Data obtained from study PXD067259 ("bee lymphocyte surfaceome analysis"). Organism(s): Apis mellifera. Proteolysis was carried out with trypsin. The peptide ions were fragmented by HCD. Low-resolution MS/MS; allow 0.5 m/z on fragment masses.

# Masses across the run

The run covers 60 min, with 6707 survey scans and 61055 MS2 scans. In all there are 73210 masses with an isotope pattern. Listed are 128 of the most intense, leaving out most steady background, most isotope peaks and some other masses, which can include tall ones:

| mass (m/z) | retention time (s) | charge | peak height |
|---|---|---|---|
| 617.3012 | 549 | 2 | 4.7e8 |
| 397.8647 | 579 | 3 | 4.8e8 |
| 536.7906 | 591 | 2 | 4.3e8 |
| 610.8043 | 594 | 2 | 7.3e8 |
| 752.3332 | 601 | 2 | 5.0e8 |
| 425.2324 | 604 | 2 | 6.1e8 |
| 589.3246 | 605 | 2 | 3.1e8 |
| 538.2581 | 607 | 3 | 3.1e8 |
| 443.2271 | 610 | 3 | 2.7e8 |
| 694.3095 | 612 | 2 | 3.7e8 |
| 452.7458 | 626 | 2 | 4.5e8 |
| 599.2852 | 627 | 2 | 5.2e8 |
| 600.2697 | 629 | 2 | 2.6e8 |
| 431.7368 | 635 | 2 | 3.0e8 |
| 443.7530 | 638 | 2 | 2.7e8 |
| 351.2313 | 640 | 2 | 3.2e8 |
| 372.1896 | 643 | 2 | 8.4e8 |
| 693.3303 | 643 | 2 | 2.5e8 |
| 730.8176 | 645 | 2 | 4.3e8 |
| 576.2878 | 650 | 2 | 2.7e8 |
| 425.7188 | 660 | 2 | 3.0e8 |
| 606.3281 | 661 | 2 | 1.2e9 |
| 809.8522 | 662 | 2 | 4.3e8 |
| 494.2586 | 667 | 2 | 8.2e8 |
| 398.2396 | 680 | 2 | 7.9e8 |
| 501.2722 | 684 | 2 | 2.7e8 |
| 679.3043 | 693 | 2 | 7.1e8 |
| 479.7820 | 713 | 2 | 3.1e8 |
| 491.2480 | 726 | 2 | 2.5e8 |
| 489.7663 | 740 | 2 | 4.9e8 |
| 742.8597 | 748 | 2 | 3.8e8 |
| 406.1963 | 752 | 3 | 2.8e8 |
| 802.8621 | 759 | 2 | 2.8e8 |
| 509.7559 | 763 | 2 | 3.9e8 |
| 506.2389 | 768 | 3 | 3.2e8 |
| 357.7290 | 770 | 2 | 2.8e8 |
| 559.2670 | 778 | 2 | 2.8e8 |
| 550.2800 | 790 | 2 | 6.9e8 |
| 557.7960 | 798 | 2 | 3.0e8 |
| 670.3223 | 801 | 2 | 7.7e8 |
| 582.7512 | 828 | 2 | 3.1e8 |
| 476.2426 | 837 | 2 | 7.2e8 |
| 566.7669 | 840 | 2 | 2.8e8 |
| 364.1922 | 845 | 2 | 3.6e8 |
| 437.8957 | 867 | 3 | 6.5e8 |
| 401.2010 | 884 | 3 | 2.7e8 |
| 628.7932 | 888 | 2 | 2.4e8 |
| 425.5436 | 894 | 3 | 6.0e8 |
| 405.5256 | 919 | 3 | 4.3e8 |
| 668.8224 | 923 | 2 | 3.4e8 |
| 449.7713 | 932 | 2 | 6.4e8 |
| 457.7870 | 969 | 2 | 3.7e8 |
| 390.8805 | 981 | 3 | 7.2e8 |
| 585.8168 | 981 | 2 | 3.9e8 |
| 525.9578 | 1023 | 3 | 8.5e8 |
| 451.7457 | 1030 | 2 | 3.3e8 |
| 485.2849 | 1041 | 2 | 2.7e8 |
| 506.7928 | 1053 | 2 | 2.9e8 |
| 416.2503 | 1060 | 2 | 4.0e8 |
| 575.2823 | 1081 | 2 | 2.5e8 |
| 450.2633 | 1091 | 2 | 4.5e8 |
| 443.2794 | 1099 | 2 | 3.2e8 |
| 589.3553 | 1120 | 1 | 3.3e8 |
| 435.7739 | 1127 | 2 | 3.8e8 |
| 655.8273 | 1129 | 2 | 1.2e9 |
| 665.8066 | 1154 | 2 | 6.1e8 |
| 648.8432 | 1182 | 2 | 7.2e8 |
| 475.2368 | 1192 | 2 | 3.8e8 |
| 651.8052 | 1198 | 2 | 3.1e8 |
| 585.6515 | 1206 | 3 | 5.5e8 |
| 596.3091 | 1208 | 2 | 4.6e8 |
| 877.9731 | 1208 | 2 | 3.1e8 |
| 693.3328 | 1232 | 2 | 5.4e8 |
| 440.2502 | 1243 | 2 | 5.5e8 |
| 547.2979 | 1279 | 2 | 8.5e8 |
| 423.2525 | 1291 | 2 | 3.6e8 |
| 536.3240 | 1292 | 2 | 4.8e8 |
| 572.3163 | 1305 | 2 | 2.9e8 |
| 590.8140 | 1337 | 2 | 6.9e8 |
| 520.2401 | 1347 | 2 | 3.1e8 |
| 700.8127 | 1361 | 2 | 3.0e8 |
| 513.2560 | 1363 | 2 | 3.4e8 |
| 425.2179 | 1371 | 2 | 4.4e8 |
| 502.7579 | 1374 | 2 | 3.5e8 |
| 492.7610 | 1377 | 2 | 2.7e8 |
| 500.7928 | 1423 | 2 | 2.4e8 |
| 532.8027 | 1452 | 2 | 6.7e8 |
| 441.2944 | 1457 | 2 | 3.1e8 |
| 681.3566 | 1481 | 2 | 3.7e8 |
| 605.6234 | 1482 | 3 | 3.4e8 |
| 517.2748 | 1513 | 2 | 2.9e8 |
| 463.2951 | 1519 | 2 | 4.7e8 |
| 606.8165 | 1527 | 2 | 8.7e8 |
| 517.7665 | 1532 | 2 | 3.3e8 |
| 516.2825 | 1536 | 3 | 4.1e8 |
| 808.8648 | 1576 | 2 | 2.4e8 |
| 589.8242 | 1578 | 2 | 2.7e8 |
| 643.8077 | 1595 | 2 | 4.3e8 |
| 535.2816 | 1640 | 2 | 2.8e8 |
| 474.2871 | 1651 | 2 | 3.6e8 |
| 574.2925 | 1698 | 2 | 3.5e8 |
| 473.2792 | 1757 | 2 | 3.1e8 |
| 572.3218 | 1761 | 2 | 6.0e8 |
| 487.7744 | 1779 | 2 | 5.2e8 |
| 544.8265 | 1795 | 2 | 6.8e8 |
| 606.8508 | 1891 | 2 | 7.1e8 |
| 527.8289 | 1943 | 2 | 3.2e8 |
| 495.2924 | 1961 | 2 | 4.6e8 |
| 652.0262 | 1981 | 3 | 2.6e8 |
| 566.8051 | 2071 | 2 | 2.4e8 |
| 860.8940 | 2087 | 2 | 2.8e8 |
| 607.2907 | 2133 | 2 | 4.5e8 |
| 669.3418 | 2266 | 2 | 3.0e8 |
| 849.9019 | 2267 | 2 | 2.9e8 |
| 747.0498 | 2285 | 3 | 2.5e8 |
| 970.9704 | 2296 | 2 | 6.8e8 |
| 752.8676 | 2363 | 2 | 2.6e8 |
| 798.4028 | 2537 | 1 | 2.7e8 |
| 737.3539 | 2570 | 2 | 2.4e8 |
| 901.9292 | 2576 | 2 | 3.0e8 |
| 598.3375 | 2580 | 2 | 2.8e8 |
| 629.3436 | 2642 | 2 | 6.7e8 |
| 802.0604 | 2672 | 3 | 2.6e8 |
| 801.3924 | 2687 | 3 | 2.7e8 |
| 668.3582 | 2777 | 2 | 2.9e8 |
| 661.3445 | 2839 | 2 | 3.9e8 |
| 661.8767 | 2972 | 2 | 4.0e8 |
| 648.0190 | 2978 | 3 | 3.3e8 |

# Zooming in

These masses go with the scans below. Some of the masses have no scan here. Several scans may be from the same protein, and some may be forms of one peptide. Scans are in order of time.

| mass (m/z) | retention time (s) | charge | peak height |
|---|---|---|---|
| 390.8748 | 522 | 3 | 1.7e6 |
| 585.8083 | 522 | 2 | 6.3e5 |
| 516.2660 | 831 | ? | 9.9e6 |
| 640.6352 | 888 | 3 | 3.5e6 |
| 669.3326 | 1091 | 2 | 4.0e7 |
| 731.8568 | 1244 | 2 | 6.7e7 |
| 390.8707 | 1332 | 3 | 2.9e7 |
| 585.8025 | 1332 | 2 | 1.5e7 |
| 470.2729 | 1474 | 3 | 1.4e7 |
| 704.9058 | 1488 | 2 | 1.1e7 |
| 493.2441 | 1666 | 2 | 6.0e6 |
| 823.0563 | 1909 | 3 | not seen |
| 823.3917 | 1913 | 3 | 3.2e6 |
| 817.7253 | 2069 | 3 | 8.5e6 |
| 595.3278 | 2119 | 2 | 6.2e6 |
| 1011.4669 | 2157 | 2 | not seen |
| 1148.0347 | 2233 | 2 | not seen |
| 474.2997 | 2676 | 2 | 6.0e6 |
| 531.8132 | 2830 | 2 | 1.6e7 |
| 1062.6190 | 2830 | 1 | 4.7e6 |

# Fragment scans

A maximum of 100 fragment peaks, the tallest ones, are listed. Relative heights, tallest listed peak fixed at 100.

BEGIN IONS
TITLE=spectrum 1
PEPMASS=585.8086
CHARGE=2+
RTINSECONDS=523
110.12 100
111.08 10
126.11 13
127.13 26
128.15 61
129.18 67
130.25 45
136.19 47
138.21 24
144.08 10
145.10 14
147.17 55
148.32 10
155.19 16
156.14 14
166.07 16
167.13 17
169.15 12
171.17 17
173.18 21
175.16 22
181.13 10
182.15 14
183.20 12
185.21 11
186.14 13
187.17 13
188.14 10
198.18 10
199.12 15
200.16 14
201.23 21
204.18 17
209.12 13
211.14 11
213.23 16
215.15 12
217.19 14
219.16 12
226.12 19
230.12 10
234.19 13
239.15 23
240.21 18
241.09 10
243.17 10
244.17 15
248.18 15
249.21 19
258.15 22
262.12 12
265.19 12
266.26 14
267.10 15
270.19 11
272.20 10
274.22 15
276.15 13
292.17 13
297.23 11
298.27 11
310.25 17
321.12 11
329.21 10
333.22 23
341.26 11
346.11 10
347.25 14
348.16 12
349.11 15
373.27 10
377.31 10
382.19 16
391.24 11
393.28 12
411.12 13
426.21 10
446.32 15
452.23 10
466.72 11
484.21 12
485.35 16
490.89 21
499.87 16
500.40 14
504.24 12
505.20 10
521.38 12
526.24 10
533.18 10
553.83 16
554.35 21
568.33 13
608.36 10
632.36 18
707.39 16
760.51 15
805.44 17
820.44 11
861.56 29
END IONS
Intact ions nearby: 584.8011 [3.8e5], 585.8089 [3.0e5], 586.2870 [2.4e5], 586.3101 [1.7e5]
Labelled peaks: 110.12 (immonium H) | 129.18 (y_1-18) | 145.10 (a_2) | 147.17 (y_1) | 155.19 (b_2-18) | 173.18 (b_2) | 276.15 (y_2) | 292.17 (b_3-18) | 310.25 (b_3) | 333.22 (y_3) | 393.28 (b_4-18) | 446.32 (y_4) | 608.36 (b_6-18) | 632.36 (y_6) | 707.39 (b_7-18) | 760.51 (y_7) | 820.44 (b_8-18) | 861.56 (y_8)
Likeliest peptide: ATHTQSVLGEK - firm, 99%

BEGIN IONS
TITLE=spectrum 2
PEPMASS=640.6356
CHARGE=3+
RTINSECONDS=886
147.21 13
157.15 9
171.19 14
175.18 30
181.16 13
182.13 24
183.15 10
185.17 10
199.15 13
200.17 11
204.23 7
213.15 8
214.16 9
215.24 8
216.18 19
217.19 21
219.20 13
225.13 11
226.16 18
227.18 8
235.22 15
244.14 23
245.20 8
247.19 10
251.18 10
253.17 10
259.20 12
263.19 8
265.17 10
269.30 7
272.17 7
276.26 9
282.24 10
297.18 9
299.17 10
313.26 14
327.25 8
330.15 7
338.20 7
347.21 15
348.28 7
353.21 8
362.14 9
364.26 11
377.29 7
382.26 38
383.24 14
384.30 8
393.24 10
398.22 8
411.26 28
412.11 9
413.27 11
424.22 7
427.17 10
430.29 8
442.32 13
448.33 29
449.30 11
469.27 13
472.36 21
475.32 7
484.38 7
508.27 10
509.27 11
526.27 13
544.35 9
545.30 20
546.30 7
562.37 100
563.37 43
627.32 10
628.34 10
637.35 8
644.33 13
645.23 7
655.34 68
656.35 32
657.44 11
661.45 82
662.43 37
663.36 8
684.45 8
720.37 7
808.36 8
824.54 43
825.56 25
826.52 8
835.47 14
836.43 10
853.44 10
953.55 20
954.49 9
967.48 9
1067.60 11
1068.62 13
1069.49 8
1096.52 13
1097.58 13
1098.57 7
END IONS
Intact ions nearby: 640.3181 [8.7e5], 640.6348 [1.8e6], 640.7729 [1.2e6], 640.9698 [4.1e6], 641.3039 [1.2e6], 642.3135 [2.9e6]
Labelled peaks: 157.15 (y_1-18) | 175.18 (y_1) | 217.19 (a_2) | 235.22 (b_4^2) | 259.20 (y_2-17) | 276.26 (y_2) | 347.21 (y_3) | 364.26 (b_3-18) | 382.26 (b_3) | 383.24 (b_3 iso1) | 427.17 (b_8^2) | 430.29 (y_4-18) | 448.33 (y_4) | 449.30 (y_4 iso1) | 469.27 (b_4) | 475.32 (b_9-18^2) | 484.38 (b_9^2) | 508.27 (b_5-18) | 526.27 (b_5) | 544.35 (y_5-18) | 545.30 (y_5-17) | 546.30 (y_5-17 iso1) | 562.37 (y_5) | 563.37 (y_5 iso1) | 627.32 (a_6) | 637.35 (b_6-18) | 655.34 (b_6) | 656.35 (b_6 iso1) | 661.45 (y_6) | 662.43 (y_6 iso1) | 824.54 (y_7) | 825.56 (y_7 iso1) | 835.47 (b_8-18) | 853.44 (b_8) | 953.55 (y_8) | 954.49 (y_8 iso1) | 967.48 (b_9) | 1067.60 (y_9) | 1096.52 (b_10)
Likeliest peptide: MIHSGEPTNEYVNTATR - firm, 99%

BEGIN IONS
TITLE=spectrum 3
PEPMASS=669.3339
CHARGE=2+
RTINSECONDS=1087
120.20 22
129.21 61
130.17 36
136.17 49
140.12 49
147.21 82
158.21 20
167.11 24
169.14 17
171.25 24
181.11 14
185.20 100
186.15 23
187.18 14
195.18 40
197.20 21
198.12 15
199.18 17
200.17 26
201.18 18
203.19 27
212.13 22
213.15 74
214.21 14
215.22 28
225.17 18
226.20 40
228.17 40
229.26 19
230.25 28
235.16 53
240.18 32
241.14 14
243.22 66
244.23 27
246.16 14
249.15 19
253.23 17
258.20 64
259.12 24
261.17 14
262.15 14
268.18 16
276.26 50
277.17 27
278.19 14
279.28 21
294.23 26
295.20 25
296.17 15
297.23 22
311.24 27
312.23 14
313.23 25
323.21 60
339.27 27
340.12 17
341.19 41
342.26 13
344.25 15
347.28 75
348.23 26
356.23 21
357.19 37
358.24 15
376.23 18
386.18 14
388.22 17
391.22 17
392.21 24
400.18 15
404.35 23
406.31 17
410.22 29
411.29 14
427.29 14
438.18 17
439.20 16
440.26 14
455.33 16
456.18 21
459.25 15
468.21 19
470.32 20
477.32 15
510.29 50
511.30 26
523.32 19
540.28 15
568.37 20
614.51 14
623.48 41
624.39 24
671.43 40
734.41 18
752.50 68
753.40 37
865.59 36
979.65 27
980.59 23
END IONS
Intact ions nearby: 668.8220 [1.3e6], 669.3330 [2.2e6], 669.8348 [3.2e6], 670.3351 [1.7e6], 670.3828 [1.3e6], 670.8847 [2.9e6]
Labelled peaks: 129.21 (y_1-18) | 136.17 (immonium Y) | 147.21 (y_1) | 203.19 (a_2) | 213.15 (b_2-18) | 276.26 (y_2) | 341.19 (b_3-18) | 347.28 (y_3) | 455.33 (b_4-18) | 456.18 (b_4-17) | 510.29 (y_4) | 568.37 (b_5-18) | 623.48 (y_5) | 752.50 (y_6) | 753.40 (y_6 iso1) | 865.59 (y_7) | 979.65 (y_8)
Likeliest peptide: ETQNIELYAEK - firm, 99%

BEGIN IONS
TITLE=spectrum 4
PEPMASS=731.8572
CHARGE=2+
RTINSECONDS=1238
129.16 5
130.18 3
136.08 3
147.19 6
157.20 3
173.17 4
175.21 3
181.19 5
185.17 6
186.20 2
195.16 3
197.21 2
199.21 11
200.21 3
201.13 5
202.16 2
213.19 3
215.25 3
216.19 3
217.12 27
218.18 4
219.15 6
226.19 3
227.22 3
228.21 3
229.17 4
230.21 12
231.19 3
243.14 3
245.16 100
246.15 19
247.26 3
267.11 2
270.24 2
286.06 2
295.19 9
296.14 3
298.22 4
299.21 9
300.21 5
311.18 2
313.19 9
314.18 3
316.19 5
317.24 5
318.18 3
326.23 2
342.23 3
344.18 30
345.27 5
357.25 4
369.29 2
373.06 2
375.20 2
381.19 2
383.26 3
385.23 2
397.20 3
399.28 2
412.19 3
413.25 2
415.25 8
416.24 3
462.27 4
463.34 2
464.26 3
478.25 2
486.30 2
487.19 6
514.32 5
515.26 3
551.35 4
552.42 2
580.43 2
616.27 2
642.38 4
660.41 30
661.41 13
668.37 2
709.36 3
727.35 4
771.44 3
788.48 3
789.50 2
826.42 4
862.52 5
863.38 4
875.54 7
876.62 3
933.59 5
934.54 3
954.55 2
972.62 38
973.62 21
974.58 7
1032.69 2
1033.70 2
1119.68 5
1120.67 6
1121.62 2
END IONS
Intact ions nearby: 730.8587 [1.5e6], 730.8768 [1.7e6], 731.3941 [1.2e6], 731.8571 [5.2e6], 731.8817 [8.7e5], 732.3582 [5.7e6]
Labelled peaks: 129.16 (y_1-18) | 147.19 (y_1) | 217.12 (a_2) | 227.22 (b_2-18) | 245.16 (b_2) | 316.19 (a_3) | 326.23 (b_3-18) | 344.18 (b_3) | 357.25 (y_3-18) | 375.20 (y_3) | 462.27 (y_4) | 642.38 (y_6-18) | 660.41 (y_6) | 661.41 (y_6 iso1) | 771.44 (y_7-17) | 788.48 (y_7) | 875.54 (y_8) | 876.62 (y_8 iso1) | 954.55 (y_9-18) | 972.62 (y_9) | 973.62 (y_9 iso1) | 1119.68 (y_10)
Likeliest peptide: DEVFPSQPTSEVK - firm, 99%

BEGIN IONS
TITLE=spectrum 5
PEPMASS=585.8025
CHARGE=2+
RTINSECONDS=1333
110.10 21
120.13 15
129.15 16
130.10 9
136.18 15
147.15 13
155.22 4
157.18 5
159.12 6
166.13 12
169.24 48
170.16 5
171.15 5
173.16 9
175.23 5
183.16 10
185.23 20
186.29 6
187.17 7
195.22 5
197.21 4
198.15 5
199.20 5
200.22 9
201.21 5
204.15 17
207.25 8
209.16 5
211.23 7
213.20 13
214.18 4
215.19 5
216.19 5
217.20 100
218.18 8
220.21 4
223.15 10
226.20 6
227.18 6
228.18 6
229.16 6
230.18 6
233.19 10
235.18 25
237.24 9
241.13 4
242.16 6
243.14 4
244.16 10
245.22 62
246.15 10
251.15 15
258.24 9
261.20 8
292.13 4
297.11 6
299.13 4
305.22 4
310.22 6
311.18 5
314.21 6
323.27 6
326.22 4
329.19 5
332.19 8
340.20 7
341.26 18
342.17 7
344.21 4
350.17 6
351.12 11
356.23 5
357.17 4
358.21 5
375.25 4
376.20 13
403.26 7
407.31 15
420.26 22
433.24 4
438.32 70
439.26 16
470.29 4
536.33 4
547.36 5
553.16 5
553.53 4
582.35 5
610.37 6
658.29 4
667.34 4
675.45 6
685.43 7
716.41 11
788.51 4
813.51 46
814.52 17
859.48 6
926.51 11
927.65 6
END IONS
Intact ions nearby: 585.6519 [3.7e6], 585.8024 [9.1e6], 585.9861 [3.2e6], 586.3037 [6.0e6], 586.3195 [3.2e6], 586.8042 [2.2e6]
Labelled peaks: 110.10 (immonium H) | 129.15 (y_1-18) | 136.18 (immonium Y) | 147.15 (y_1) | 187.17 (y_2-17) | 204.15 (y_2) | 217.20 (a_2) | 227.18 (b_2-18) | 245.22 (b_2) | 323.27 (y_3-18) | 340.20 (b_3-18) | 341.26 (y_3) | 358.21 (b_3) | 407.31 (y_7^2) | 420.26 (y_4-18) | 438.32 (y_4) | 439.26 (y_4 iso1) | 536.33 (y_5-17) | 716.41 (y_6) | 813.51 (y_7) | 814.52 (y_7 iso1) | 926.51 (y_8) | 927.65 (y_8 iso1)
Likeliest peptide: IMLPYDPHGK - firm, 99%

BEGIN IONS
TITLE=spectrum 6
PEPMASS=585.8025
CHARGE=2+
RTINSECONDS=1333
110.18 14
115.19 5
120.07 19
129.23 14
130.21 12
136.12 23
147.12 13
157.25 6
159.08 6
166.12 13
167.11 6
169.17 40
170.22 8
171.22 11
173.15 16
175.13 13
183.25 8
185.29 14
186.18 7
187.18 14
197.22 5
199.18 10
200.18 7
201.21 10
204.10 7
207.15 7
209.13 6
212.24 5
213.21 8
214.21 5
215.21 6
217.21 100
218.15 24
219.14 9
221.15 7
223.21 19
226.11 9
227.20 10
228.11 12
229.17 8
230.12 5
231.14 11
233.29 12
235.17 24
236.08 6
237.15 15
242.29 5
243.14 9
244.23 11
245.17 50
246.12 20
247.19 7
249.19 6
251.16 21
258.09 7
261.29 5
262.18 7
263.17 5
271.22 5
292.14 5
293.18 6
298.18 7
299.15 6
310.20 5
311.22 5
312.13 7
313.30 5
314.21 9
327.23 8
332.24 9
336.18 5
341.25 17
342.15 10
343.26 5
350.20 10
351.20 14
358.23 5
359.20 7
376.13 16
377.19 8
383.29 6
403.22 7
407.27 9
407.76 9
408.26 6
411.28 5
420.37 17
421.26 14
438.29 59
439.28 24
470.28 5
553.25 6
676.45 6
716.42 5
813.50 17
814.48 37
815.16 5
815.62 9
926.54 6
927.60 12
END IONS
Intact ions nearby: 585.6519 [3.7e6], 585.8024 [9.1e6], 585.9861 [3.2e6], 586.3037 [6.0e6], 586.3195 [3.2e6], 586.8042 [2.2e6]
The same precursor as scan 5 and at about the same time. Recurring here: scan 5's y_1, y_2, y_3, y_4, y_6, y_7, y_7^2 and y_8.
Labelled peaks: 110.18 (immonium H) | 129.23 (y_1-18) | 136.12 (immonium Y) | 147.12 (y_1) | 187.18 (y_2-17) | 204.10 (y_2) | 217.21 (a_2) | 227.20 (b_2-18) | 245.17 (b_2) | 341.25 (y_3) | 358.23 (b_3) | 407.27 (y_7^2) | 420.37 (y_4-18) | 438.29 (y_4) | 553.25 (y_5) | 716.42 (y_6) | 813.50 (y_7) | 926.54 (y_8)
Likeliest peptide: IMLPYDPHGK - firm, 99%

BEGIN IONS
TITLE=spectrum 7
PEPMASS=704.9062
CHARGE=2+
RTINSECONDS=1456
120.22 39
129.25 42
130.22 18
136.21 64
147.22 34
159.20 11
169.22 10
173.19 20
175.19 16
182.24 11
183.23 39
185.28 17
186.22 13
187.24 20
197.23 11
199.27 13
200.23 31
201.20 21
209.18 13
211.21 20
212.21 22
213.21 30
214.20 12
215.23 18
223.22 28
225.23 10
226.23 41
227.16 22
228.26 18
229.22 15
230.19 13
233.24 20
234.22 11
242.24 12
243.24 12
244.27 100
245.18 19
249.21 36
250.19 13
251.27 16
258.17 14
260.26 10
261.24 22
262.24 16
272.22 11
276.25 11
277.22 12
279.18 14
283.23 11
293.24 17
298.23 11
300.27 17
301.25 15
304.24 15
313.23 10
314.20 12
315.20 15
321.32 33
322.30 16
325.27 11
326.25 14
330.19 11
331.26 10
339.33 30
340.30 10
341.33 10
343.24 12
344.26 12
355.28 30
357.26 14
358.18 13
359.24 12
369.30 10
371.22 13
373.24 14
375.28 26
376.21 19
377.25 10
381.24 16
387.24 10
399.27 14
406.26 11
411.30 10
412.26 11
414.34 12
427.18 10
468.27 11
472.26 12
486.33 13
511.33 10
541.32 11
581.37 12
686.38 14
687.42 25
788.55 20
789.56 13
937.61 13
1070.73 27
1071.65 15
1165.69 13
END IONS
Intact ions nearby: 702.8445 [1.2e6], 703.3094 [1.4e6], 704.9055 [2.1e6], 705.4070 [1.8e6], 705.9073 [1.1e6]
Labelled peaks: 129.25 (y_1-18) | 147.22 (y_1) | 209.18 (b_2-17) | 226.23 (b_2) | 244.27 (y_2) | 321.32 (b_3-18) | 339.33 (b_3) | 355.28 (y_3-18) | 373.24 (y_3) | 472.26 (y_4) | 937.61 (b_9) | 1070.73 (y_10) | 1071.65 (y_10 iso1) | 1165.69 (b_11)
Likeliest peptide: KPLPDSVSIVEPK - firm, 99%

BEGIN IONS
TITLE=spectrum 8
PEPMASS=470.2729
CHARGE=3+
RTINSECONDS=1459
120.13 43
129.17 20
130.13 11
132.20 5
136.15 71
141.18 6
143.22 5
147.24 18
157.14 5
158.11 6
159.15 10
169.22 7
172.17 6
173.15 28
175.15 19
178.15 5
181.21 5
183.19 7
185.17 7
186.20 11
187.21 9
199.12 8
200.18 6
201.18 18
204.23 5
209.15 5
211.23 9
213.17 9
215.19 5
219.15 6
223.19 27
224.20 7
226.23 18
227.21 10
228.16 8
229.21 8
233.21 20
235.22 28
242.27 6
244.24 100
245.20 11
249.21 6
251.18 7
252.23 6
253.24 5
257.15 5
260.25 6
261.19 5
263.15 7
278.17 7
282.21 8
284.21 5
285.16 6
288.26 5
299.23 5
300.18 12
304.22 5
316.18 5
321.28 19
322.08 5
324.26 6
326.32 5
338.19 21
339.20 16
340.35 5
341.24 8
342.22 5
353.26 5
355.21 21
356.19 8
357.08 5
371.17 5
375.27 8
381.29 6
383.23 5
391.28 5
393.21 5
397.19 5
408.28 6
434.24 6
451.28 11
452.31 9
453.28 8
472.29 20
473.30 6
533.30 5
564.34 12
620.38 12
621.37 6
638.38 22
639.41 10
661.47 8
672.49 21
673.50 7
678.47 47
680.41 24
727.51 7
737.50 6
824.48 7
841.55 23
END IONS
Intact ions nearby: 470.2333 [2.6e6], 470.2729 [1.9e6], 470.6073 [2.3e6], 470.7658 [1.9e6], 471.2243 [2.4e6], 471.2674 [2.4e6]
Same neutral mass as scan 7, at another charge and at about the same time. Recurring here: scan 7's b_2, y_1, y_2 and y_4.
Labelled peaks: 129.17 (y_1-18) | 147.24 (y_1) | 209.15 (b_2-17) | 226.23 (b_2) | 244.24 (y_2) | 321.28 (b_3-18) | 472.29 (y_4) | 473.30 (y_4 iso1) | 620.38 (b_6-18) | 638.38 (b_6) | 639.41 (b_6 iso1) | 672.49 (y_6) | 673.50 (y_6 iso1) | 737.50 (b_7) | 824.48 (b_8) | 841.55 (y_8-17)
Likeliest peptide: KPLPDSVSIVEPK - firm, 99%

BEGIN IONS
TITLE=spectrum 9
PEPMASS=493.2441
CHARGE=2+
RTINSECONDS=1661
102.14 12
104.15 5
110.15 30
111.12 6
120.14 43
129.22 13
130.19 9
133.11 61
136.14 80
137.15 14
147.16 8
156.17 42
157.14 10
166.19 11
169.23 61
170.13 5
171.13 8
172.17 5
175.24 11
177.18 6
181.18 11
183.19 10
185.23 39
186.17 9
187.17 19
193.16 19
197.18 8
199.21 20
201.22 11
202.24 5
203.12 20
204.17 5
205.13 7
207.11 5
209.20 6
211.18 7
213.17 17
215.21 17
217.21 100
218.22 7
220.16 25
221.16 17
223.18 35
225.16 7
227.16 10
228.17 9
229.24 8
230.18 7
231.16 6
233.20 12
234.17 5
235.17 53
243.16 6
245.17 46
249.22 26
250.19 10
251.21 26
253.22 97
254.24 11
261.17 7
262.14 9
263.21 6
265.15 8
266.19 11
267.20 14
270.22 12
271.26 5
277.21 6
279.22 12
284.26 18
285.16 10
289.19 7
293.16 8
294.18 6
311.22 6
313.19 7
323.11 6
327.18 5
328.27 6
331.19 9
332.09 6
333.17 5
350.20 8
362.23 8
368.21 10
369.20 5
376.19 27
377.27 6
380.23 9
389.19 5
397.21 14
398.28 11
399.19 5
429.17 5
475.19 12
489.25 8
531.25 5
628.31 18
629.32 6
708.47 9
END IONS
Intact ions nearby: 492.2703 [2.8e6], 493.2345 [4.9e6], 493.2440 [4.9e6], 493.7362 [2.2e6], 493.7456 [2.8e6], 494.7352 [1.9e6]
Against scan 5, this peptide measures about 185.12 Da lighter. Shared peaks include scan 5's b_2. Moved by the same mass: that scan's y_3 to 156.17 (y_1 here), y_4 to 253.22 (y_2 here), y_6 to 531.25 (y_4 here), y_7 to 628.31 (y_5 here).
Labelled peaks: 104.15 (immonium M) | 110.15 (immonium H) | 136.14 (immonium Y) | 156.17 (y_1) | 217.21 (a_2) | 227.16 (b_2-18) | 235.17 (y_2-18) | 245.17 (b_2) | 253.22 (y_2) | 266.19 (y_4^2) | 350.20 (y_3-18) | 368.21 (y_3) | 531.25 (y_4) | 628.31 (y_5) | 629.32 (y_5 iso1)
Likeliest peptide: IMLPYDPH - firm, 99%

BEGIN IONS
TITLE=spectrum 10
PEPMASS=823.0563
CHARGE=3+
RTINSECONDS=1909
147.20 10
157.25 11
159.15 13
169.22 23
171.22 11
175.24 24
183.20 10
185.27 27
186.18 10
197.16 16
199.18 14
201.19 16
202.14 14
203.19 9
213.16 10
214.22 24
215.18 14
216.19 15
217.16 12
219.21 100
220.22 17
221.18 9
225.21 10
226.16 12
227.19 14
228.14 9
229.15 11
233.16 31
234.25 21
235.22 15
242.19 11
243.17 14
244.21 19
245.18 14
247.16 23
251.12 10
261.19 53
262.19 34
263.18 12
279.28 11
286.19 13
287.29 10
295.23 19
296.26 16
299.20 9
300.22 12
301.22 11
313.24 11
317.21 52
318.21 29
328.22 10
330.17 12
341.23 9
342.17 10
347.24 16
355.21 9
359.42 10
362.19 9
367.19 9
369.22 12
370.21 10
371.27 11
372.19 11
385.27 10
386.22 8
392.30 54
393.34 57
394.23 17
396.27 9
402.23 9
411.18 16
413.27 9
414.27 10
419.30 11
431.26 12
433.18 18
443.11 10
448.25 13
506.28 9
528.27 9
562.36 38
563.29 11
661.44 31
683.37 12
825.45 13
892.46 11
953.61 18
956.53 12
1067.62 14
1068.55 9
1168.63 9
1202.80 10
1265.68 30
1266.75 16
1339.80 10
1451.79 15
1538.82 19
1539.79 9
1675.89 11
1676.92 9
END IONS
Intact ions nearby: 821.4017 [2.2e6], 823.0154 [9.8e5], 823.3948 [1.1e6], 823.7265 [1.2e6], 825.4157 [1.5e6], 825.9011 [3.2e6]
Relative to scan 2, the neutral mass is about 547.26 Da heavier. The peaks in common include scan 2's y_1, y_3, y_4, y_5, y_6 and y_9.
Labelled peaks: 175.24 (y_1) | 219.21 (a_2) | 229.15 (b_2-18) | 247.16 (b_2) | 347.24 (y_3) | 362.19 (b_3) | 419.30 (b_4) | 431.26 (y_4-17) | 448.25 (y_4) | 562.36 (y_5) | 563.29 (y_5 iso1) | 661.44 (y_6) | 953.61 (y_8 or b_17^2) | 1067.62 (y_9) | 1068.55 (y_9 iso1) | 1168.63 (y_10) | 1265.68 (y_11) | 1266.75 (y_11 iso1) | 1451.79 (y_13) | 1538.82 (y_14) | 1539.79 (y_14 iso1) | 1675.89 (y_15) | 1676.92 (y_15 iso1)
Likeliest peptide: FVDGLM(ox)IHSGEPTNEYVNTATR - firm, 99%

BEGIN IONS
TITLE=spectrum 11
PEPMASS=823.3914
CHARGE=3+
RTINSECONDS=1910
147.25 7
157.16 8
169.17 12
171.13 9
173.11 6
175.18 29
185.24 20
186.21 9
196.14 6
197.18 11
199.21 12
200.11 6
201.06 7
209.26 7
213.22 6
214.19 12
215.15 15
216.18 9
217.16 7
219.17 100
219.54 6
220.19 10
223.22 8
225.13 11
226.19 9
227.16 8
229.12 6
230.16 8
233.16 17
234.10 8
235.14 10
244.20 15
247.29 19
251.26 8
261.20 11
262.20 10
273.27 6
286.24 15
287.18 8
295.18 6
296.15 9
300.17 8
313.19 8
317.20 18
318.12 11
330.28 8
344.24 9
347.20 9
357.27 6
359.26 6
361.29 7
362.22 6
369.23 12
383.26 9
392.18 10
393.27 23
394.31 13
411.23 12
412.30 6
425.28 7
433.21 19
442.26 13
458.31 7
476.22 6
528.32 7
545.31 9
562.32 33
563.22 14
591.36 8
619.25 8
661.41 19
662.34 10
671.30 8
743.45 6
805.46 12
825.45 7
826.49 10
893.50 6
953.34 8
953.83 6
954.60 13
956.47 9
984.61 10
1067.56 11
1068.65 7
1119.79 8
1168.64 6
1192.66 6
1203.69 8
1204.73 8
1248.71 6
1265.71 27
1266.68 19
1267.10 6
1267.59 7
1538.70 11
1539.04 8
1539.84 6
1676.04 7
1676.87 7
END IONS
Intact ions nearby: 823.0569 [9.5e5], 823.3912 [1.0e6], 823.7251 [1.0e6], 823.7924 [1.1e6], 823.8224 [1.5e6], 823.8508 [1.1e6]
Labelled peaks: 157.16 (y_1-18) | 175.18 (y_1) | 219.17 (a_2) | 229.12 (b_2-18) | 247.29 (b_2) | 330.28 (y_3-17) | 344.24 (b_3-18) | 347.20 (y_3) | 545.31 (y_5-17) | 562.32 (y_5) | 563.22 (y_5 iso1) | 661.41 (y_6) | 662.34 (y_6 iso1) | 953.34 (b_17^2 or y_8) | 1067.56 (y_9) | 1068.65 (y_9 iso1) | 1168.64 (y_10) | 1265.71 (y_11) | 1266.68 (y_11 iso1) | 1538.70 (y_14)
Likeliest peptide: FVDGLM(ox)IHSGEPTNEYVNTATR as its M+1 isotope - firm, 99%

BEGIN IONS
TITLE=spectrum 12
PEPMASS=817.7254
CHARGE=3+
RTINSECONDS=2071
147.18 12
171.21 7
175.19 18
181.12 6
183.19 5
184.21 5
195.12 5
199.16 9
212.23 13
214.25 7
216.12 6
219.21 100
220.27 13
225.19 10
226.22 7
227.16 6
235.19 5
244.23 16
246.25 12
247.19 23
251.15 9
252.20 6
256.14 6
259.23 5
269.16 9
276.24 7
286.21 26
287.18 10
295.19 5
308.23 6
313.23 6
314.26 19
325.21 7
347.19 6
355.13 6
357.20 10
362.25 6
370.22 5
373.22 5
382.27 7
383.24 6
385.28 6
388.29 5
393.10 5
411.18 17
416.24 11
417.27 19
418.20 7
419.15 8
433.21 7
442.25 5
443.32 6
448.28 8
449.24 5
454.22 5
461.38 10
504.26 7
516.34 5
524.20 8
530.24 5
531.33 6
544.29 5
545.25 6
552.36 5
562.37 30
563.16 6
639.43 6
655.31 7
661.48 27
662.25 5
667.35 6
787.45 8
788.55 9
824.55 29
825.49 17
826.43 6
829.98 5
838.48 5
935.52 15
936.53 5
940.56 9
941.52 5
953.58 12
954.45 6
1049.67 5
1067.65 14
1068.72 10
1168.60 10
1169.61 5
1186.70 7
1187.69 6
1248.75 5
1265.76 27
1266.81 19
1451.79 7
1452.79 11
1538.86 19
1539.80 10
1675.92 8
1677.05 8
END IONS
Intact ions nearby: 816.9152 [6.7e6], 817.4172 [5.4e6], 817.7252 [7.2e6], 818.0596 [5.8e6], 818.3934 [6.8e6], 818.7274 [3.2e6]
Relative to scan 10, the neutral mass is about 15.99 Da lighter. Shared peaks include that scan's y_4, y_5, y_6, y_9, y_11, y_13, y_14 and y_15.
Labelled peaks: 175.19 (y_1) | 219.21 (a_2) | 247.19 (b_2) | 259.23 (y_2-17) | 276.24 (y_2) | 362.25 (b_3) | 419.15 (b_4) | 448.28 (y_4) | 562.37 (y_5) | 661.48 (y_6) | 824.55 (y_7) | 825.49 (y_7 iso1) | 838.48 (y_15^2) | 935.52 (y_8-18) | 953.58 (y_8) | 954.45 (y_8 iso1) | 1049.67 (y_9-18) | 1067.65 (y_9) | 1068.72 (y_9 iso1) | 1168.60 (y_10 or b_11-18) | 1186.70 (b_11) | 1187.69 (b_11 iso1) | 1265.76 (y_11) | 1266.81 (y_11 iso1) | 1451.79 (y_13) | 1538.86 (y_14) | 1539.80 (y_14 iso1) | 1675.92 (y_15) | 1677.05 (y_15 iso1)
Likeliest peptide: FVDGLMIHSGEPTNEYVNTATR - firm, 99%

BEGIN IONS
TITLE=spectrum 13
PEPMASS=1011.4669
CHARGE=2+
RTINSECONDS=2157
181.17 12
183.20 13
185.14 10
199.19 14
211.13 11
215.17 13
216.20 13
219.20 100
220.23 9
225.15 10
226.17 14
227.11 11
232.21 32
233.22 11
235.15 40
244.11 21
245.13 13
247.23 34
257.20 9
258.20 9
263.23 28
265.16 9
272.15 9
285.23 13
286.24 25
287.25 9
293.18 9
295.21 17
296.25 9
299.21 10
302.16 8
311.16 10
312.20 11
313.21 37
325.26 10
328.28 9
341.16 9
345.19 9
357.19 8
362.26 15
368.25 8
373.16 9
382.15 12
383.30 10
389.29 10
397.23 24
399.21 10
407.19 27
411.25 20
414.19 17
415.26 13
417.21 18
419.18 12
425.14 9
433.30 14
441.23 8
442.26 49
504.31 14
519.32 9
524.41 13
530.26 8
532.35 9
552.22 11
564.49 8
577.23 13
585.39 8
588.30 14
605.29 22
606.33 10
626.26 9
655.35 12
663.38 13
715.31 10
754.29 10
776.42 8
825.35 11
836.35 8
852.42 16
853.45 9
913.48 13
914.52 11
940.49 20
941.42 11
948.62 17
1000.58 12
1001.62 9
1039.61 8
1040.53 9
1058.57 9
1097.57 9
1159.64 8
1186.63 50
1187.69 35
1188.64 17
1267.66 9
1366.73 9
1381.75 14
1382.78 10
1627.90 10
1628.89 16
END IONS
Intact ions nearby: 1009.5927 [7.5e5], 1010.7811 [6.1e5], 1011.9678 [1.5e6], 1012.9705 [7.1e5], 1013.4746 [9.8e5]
Against scan 12, this peptide measures about 429.24 Da lighter. Recurring here: scan 12's b_2, b_3, b_4 and b_11. Moved by the same mass: scan 12's y_6 to 232.21 (y_2 here), y_8 to 524.41 (y_4 here), y_11 to 836.35 (y_7 here).
Labelled peaks: 215.17 (y_2-17) | 219.20 (a_2) | 232.21 (y_2) | 247.23 (b_2) | 362.26 (b_3) | 419.18 (b_4) | 504.31 (a_5) | 524.41 (y_4) | 532.35 (b_5) | 663.38 (b_6) | 776.42 (b_7) | 836.35 (y_7) | 913.48 (b_8) | 1000.58 (b_9) | 1001.62 (b_9 iso1) | 1039.61 (b_10-18) | 1186.63 (b_11) | 1187.69 (b_11 iso1) | 1366.73 (b_13-18) | 1627.90 (b_15)
Likeliest peptide: FVDGLMIHSGEPTNEYVN - firm, 99%

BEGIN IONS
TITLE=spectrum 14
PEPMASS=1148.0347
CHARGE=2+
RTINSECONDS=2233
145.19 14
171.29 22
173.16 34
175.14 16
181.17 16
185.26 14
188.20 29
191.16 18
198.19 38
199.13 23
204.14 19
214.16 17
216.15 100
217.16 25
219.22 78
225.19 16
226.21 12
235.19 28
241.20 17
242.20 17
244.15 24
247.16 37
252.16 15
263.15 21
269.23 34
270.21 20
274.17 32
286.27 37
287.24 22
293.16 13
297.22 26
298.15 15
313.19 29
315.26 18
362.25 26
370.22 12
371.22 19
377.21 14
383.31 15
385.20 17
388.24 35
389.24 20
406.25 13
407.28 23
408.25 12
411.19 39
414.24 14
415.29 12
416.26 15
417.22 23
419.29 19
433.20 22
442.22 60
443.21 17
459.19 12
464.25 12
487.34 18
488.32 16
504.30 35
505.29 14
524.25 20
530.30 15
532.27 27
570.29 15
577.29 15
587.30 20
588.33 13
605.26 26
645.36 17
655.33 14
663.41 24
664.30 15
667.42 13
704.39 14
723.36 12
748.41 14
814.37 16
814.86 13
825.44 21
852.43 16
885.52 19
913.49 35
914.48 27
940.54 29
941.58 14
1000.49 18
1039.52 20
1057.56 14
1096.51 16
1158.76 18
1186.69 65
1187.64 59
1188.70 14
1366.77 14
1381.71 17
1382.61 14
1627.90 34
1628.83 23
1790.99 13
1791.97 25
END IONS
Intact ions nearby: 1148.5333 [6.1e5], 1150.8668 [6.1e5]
Compared with scan 12, the neutral mass is about 156.10 Da lighter. Recurring here: scan 12's b_2, b_3, b_4 and b_11. Moved by the same mass: scan 12's y_5 to 406.25 (y_4 here), y_6 to 505.29 (y_5 here), y_14 to 1382.61 (y_13 here).
Labelled peaks: 173.16 (y_2-18) | 191.16 (y_2) | 219.22 (a_2) | 247.16 (b_2) | 274.17 (y_3-18) | 362.25 (b_3) | 388.24 (y_4-18) | 406.25 (y_4) | 419.29 (b_4) | 487.34 (y_5-18) | 504.30 (a_5) | 505.29 (y_5) | 532.27 (b_5) | 645.36 (b_6-18) | 663.41 (b_6) | 748.41 (a_7) | 885.52 (a_8) | 913.49 (b_8) | 914.48 (b_8 iso1) | 1000.49 (b_9) | 1039.52 (b_10-18) | 1057.56 (b_10) | 1186.69 (b_11) | 1187.64 (b_11 iso1) | 1366.77 (b_13-18) | 1382.61 (y_13) | 1627.90 (b_15) | 1628.83 (b_15 iso1) | 1790.99 (b_16)
Likeliest peptide: FVDGLMIHSGEPTNEYVNTAT - firm, 99%

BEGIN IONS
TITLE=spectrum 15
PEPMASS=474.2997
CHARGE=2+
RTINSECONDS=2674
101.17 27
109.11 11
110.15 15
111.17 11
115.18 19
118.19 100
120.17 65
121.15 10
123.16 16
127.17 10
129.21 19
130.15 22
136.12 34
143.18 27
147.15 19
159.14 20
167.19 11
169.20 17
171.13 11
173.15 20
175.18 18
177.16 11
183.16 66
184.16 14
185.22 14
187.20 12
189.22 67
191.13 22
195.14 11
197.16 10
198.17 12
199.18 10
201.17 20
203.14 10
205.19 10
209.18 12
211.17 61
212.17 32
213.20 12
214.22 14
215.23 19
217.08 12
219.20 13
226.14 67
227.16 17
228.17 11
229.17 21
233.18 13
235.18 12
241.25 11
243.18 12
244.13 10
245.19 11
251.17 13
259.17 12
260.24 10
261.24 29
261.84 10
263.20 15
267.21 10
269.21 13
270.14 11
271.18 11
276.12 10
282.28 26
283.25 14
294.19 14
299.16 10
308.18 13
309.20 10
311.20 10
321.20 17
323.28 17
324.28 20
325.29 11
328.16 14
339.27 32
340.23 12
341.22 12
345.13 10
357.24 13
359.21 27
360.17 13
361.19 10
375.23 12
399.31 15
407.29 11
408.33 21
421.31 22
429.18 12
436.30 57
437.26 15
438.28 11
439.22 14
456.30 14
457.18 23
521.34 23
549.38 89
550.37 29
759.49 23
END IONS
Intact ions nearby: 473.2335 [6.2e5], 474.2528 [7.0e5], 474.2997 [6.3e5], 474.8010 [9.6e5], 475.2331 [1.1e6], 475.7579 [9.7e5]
Labelled peaks: 118.19 (y_1) | 171.13 (y_2-18) | 183.16 (a_2) | 189.22 (y_2) | 211.17 (b_2) | 311.20 (a_3) | 321.20 (b_3-18) | 339.27 (b_3) | 399.31 (y_4) | 436.30 (b_4) | 437.26 (b_4 iso1) | 549.38 (b_5) | 550.37 (b_5 iso1) | 759.49 (b_7)
Likeliest peptide: LPQPIPLAV - firm, 98%

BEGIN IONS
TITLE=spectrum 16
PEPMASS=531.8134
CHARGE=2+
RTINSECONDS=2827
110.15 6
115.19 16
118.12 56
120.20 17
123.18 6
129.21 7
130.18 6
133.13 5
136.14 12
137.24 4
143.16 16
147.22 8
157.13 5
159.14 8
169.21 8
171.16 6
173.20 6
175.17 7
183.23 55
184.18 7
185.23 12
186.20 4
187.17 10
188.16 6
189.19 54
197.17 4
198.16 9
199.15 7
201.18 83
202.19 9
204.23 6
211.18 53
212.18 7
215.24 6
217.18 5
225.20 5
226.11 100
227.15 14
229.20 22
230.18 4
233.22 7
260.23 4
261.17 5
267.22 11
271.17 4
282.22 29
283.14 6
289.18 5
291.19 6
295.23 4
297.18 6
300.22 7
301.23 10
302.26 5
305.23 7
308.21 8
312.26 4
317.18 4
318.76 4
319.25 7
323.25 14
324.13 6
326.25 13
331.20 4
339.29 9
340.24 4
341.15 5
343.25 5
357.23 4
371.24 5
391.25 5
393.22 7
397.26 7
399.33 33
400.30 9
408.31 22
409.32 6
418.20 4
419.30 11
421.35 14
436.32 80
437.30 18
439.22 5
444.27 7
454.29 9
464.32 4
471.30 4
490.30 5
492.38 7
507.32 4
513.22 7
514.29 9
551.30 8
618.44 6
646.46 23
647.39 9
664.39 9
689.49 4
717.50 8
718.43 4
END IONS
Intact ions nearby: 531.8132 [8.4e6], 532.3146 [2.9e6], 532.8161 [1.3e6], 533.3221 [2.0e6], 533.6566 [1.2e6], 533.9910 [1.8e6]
Against scan 15, this peptide measures about 115.03 Da heavier. The peaks in common include that scan's y_1, y_2 and y_4. Shifted by that mass: scan 15's b_2 to 326.25 (b_3 here), b_3 to 454.29 (b_4 here), b_4 to 551.30 (b_5 here), b_5 to 664.39 (b_6 here).
Labelled peaks: 118.12 (y_1) | 171.16 (y_2-18) | 189.19 (y_2) | 201.18 (a_2) | 211.18 (b_2-18) | 229.20 (b_2) | 308.21 (b_3-18) | 326.25 (b_3) | 399.33 (y_4) | 400.30 (y_4 iso1) | 436.32 (b_4-18) | 454.29 (b_4) | 551.30 (b_5) | 646.46 (b_6-18) | 664.39 (b_6)
Likeliest peptide: DLPQPIPLAV - firm, 99%

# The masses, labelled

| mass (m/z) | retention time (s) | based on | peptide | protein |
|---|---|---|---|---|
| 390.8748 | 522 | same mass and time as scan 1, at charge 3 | ATHTQSVLGEK | 40S ribosomal protein S3 (A0A7M7TFN6) |
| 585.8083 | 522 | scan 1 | ATHTQSVLGEK | 40S ribosomal protein S3 (A0A7M7TFN6) |
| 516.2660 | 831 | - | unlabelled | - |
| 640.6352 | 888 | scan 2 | MIHSGEPTNEYVNTATR | 40S ribosomal protein S3 (A0A7M7TFN6) |
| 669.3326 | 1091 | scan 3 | ETQNIELYAEK | 40S ribosomal protein S3 (A0A7M7TFN6) |
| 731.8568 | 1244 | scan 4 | DEVFPSQPTSEVK | 40S ribosomal protein S3 (A0A7M7TFN6) |
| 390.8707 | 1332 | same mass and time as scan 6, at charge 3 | IMLPYDPHGK | 40S ribosomal protein S3 (A0A7M7TFN6) |
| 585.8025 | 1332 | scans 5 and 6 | IMLPYDPHGK | 40S ribosomal protein S3 (A0A7M7TFN6) |
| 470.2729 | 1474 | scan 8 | KPLPDSVSIVEPK | 40S ribosomal protein S3 (A0A7M7TFN6) |
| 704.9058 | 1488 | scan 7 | KPLPDSVSIVEPK | 40S ribosomal protein S3 (A0A7M7TFN6) |
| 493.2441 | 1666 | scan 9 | IMLPYDPH | 40S ribosomal protein S3 (A0A7M7TFN6) |
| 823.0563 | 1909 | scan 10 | FVDGLM(ox)IHSGEPTNEYVNTATR | 40S ribosomal protein S3 (A0A7M7TFN6) |
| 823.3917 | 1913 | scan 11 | FVDGLM(ox)IHSGEPTNEYVNTATR as its M+1 isotope | 40S ribosomal protein S3 (A0A7M7TFN6) |
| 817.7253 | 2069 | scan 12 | FVDGLMIHSGEPTNEYVNTATR | 40S ribosomal protein S3 (A0A7M7TFN6) |
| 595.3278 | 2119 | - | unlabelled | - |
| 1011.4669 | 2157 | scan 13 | FVDGLMIHSGEPTNEYVN | 40S ribosomal protein S3 (A0A7M7TFN6) |
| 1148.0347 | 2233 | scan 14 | FVDGLMIHSGEPTNEYVNTAT | 40S ribosomal protein S3 (A0A7M7TFN6) |
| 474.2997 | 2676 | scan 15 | LPQPIPLAV | 40S ribosomal protein S3 (A0A7M7TFN6) |
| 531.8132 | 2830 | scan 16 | DLPQPIPLAV | 40S ribosomal protein S3 (A0A7M7TFN6) |
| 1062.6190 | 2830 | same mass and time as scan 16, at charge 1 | DLPQPIPLAV | 40S ribosomal protein S3 (A0A7M7TFN6) |

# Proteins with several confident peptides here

- Scans 1, 2, 3, 4, 5, 6, 7, 8, 9, 10, 11, 12, 13, 14, 15 and 16: 12 peptides of 40S ribosomal protein S3 (551330, A0A7M7TFN6). These scans cover residues 53-63, 82-92, 154-175, 190-199, 204-229 and 233-242 of its 242 residues.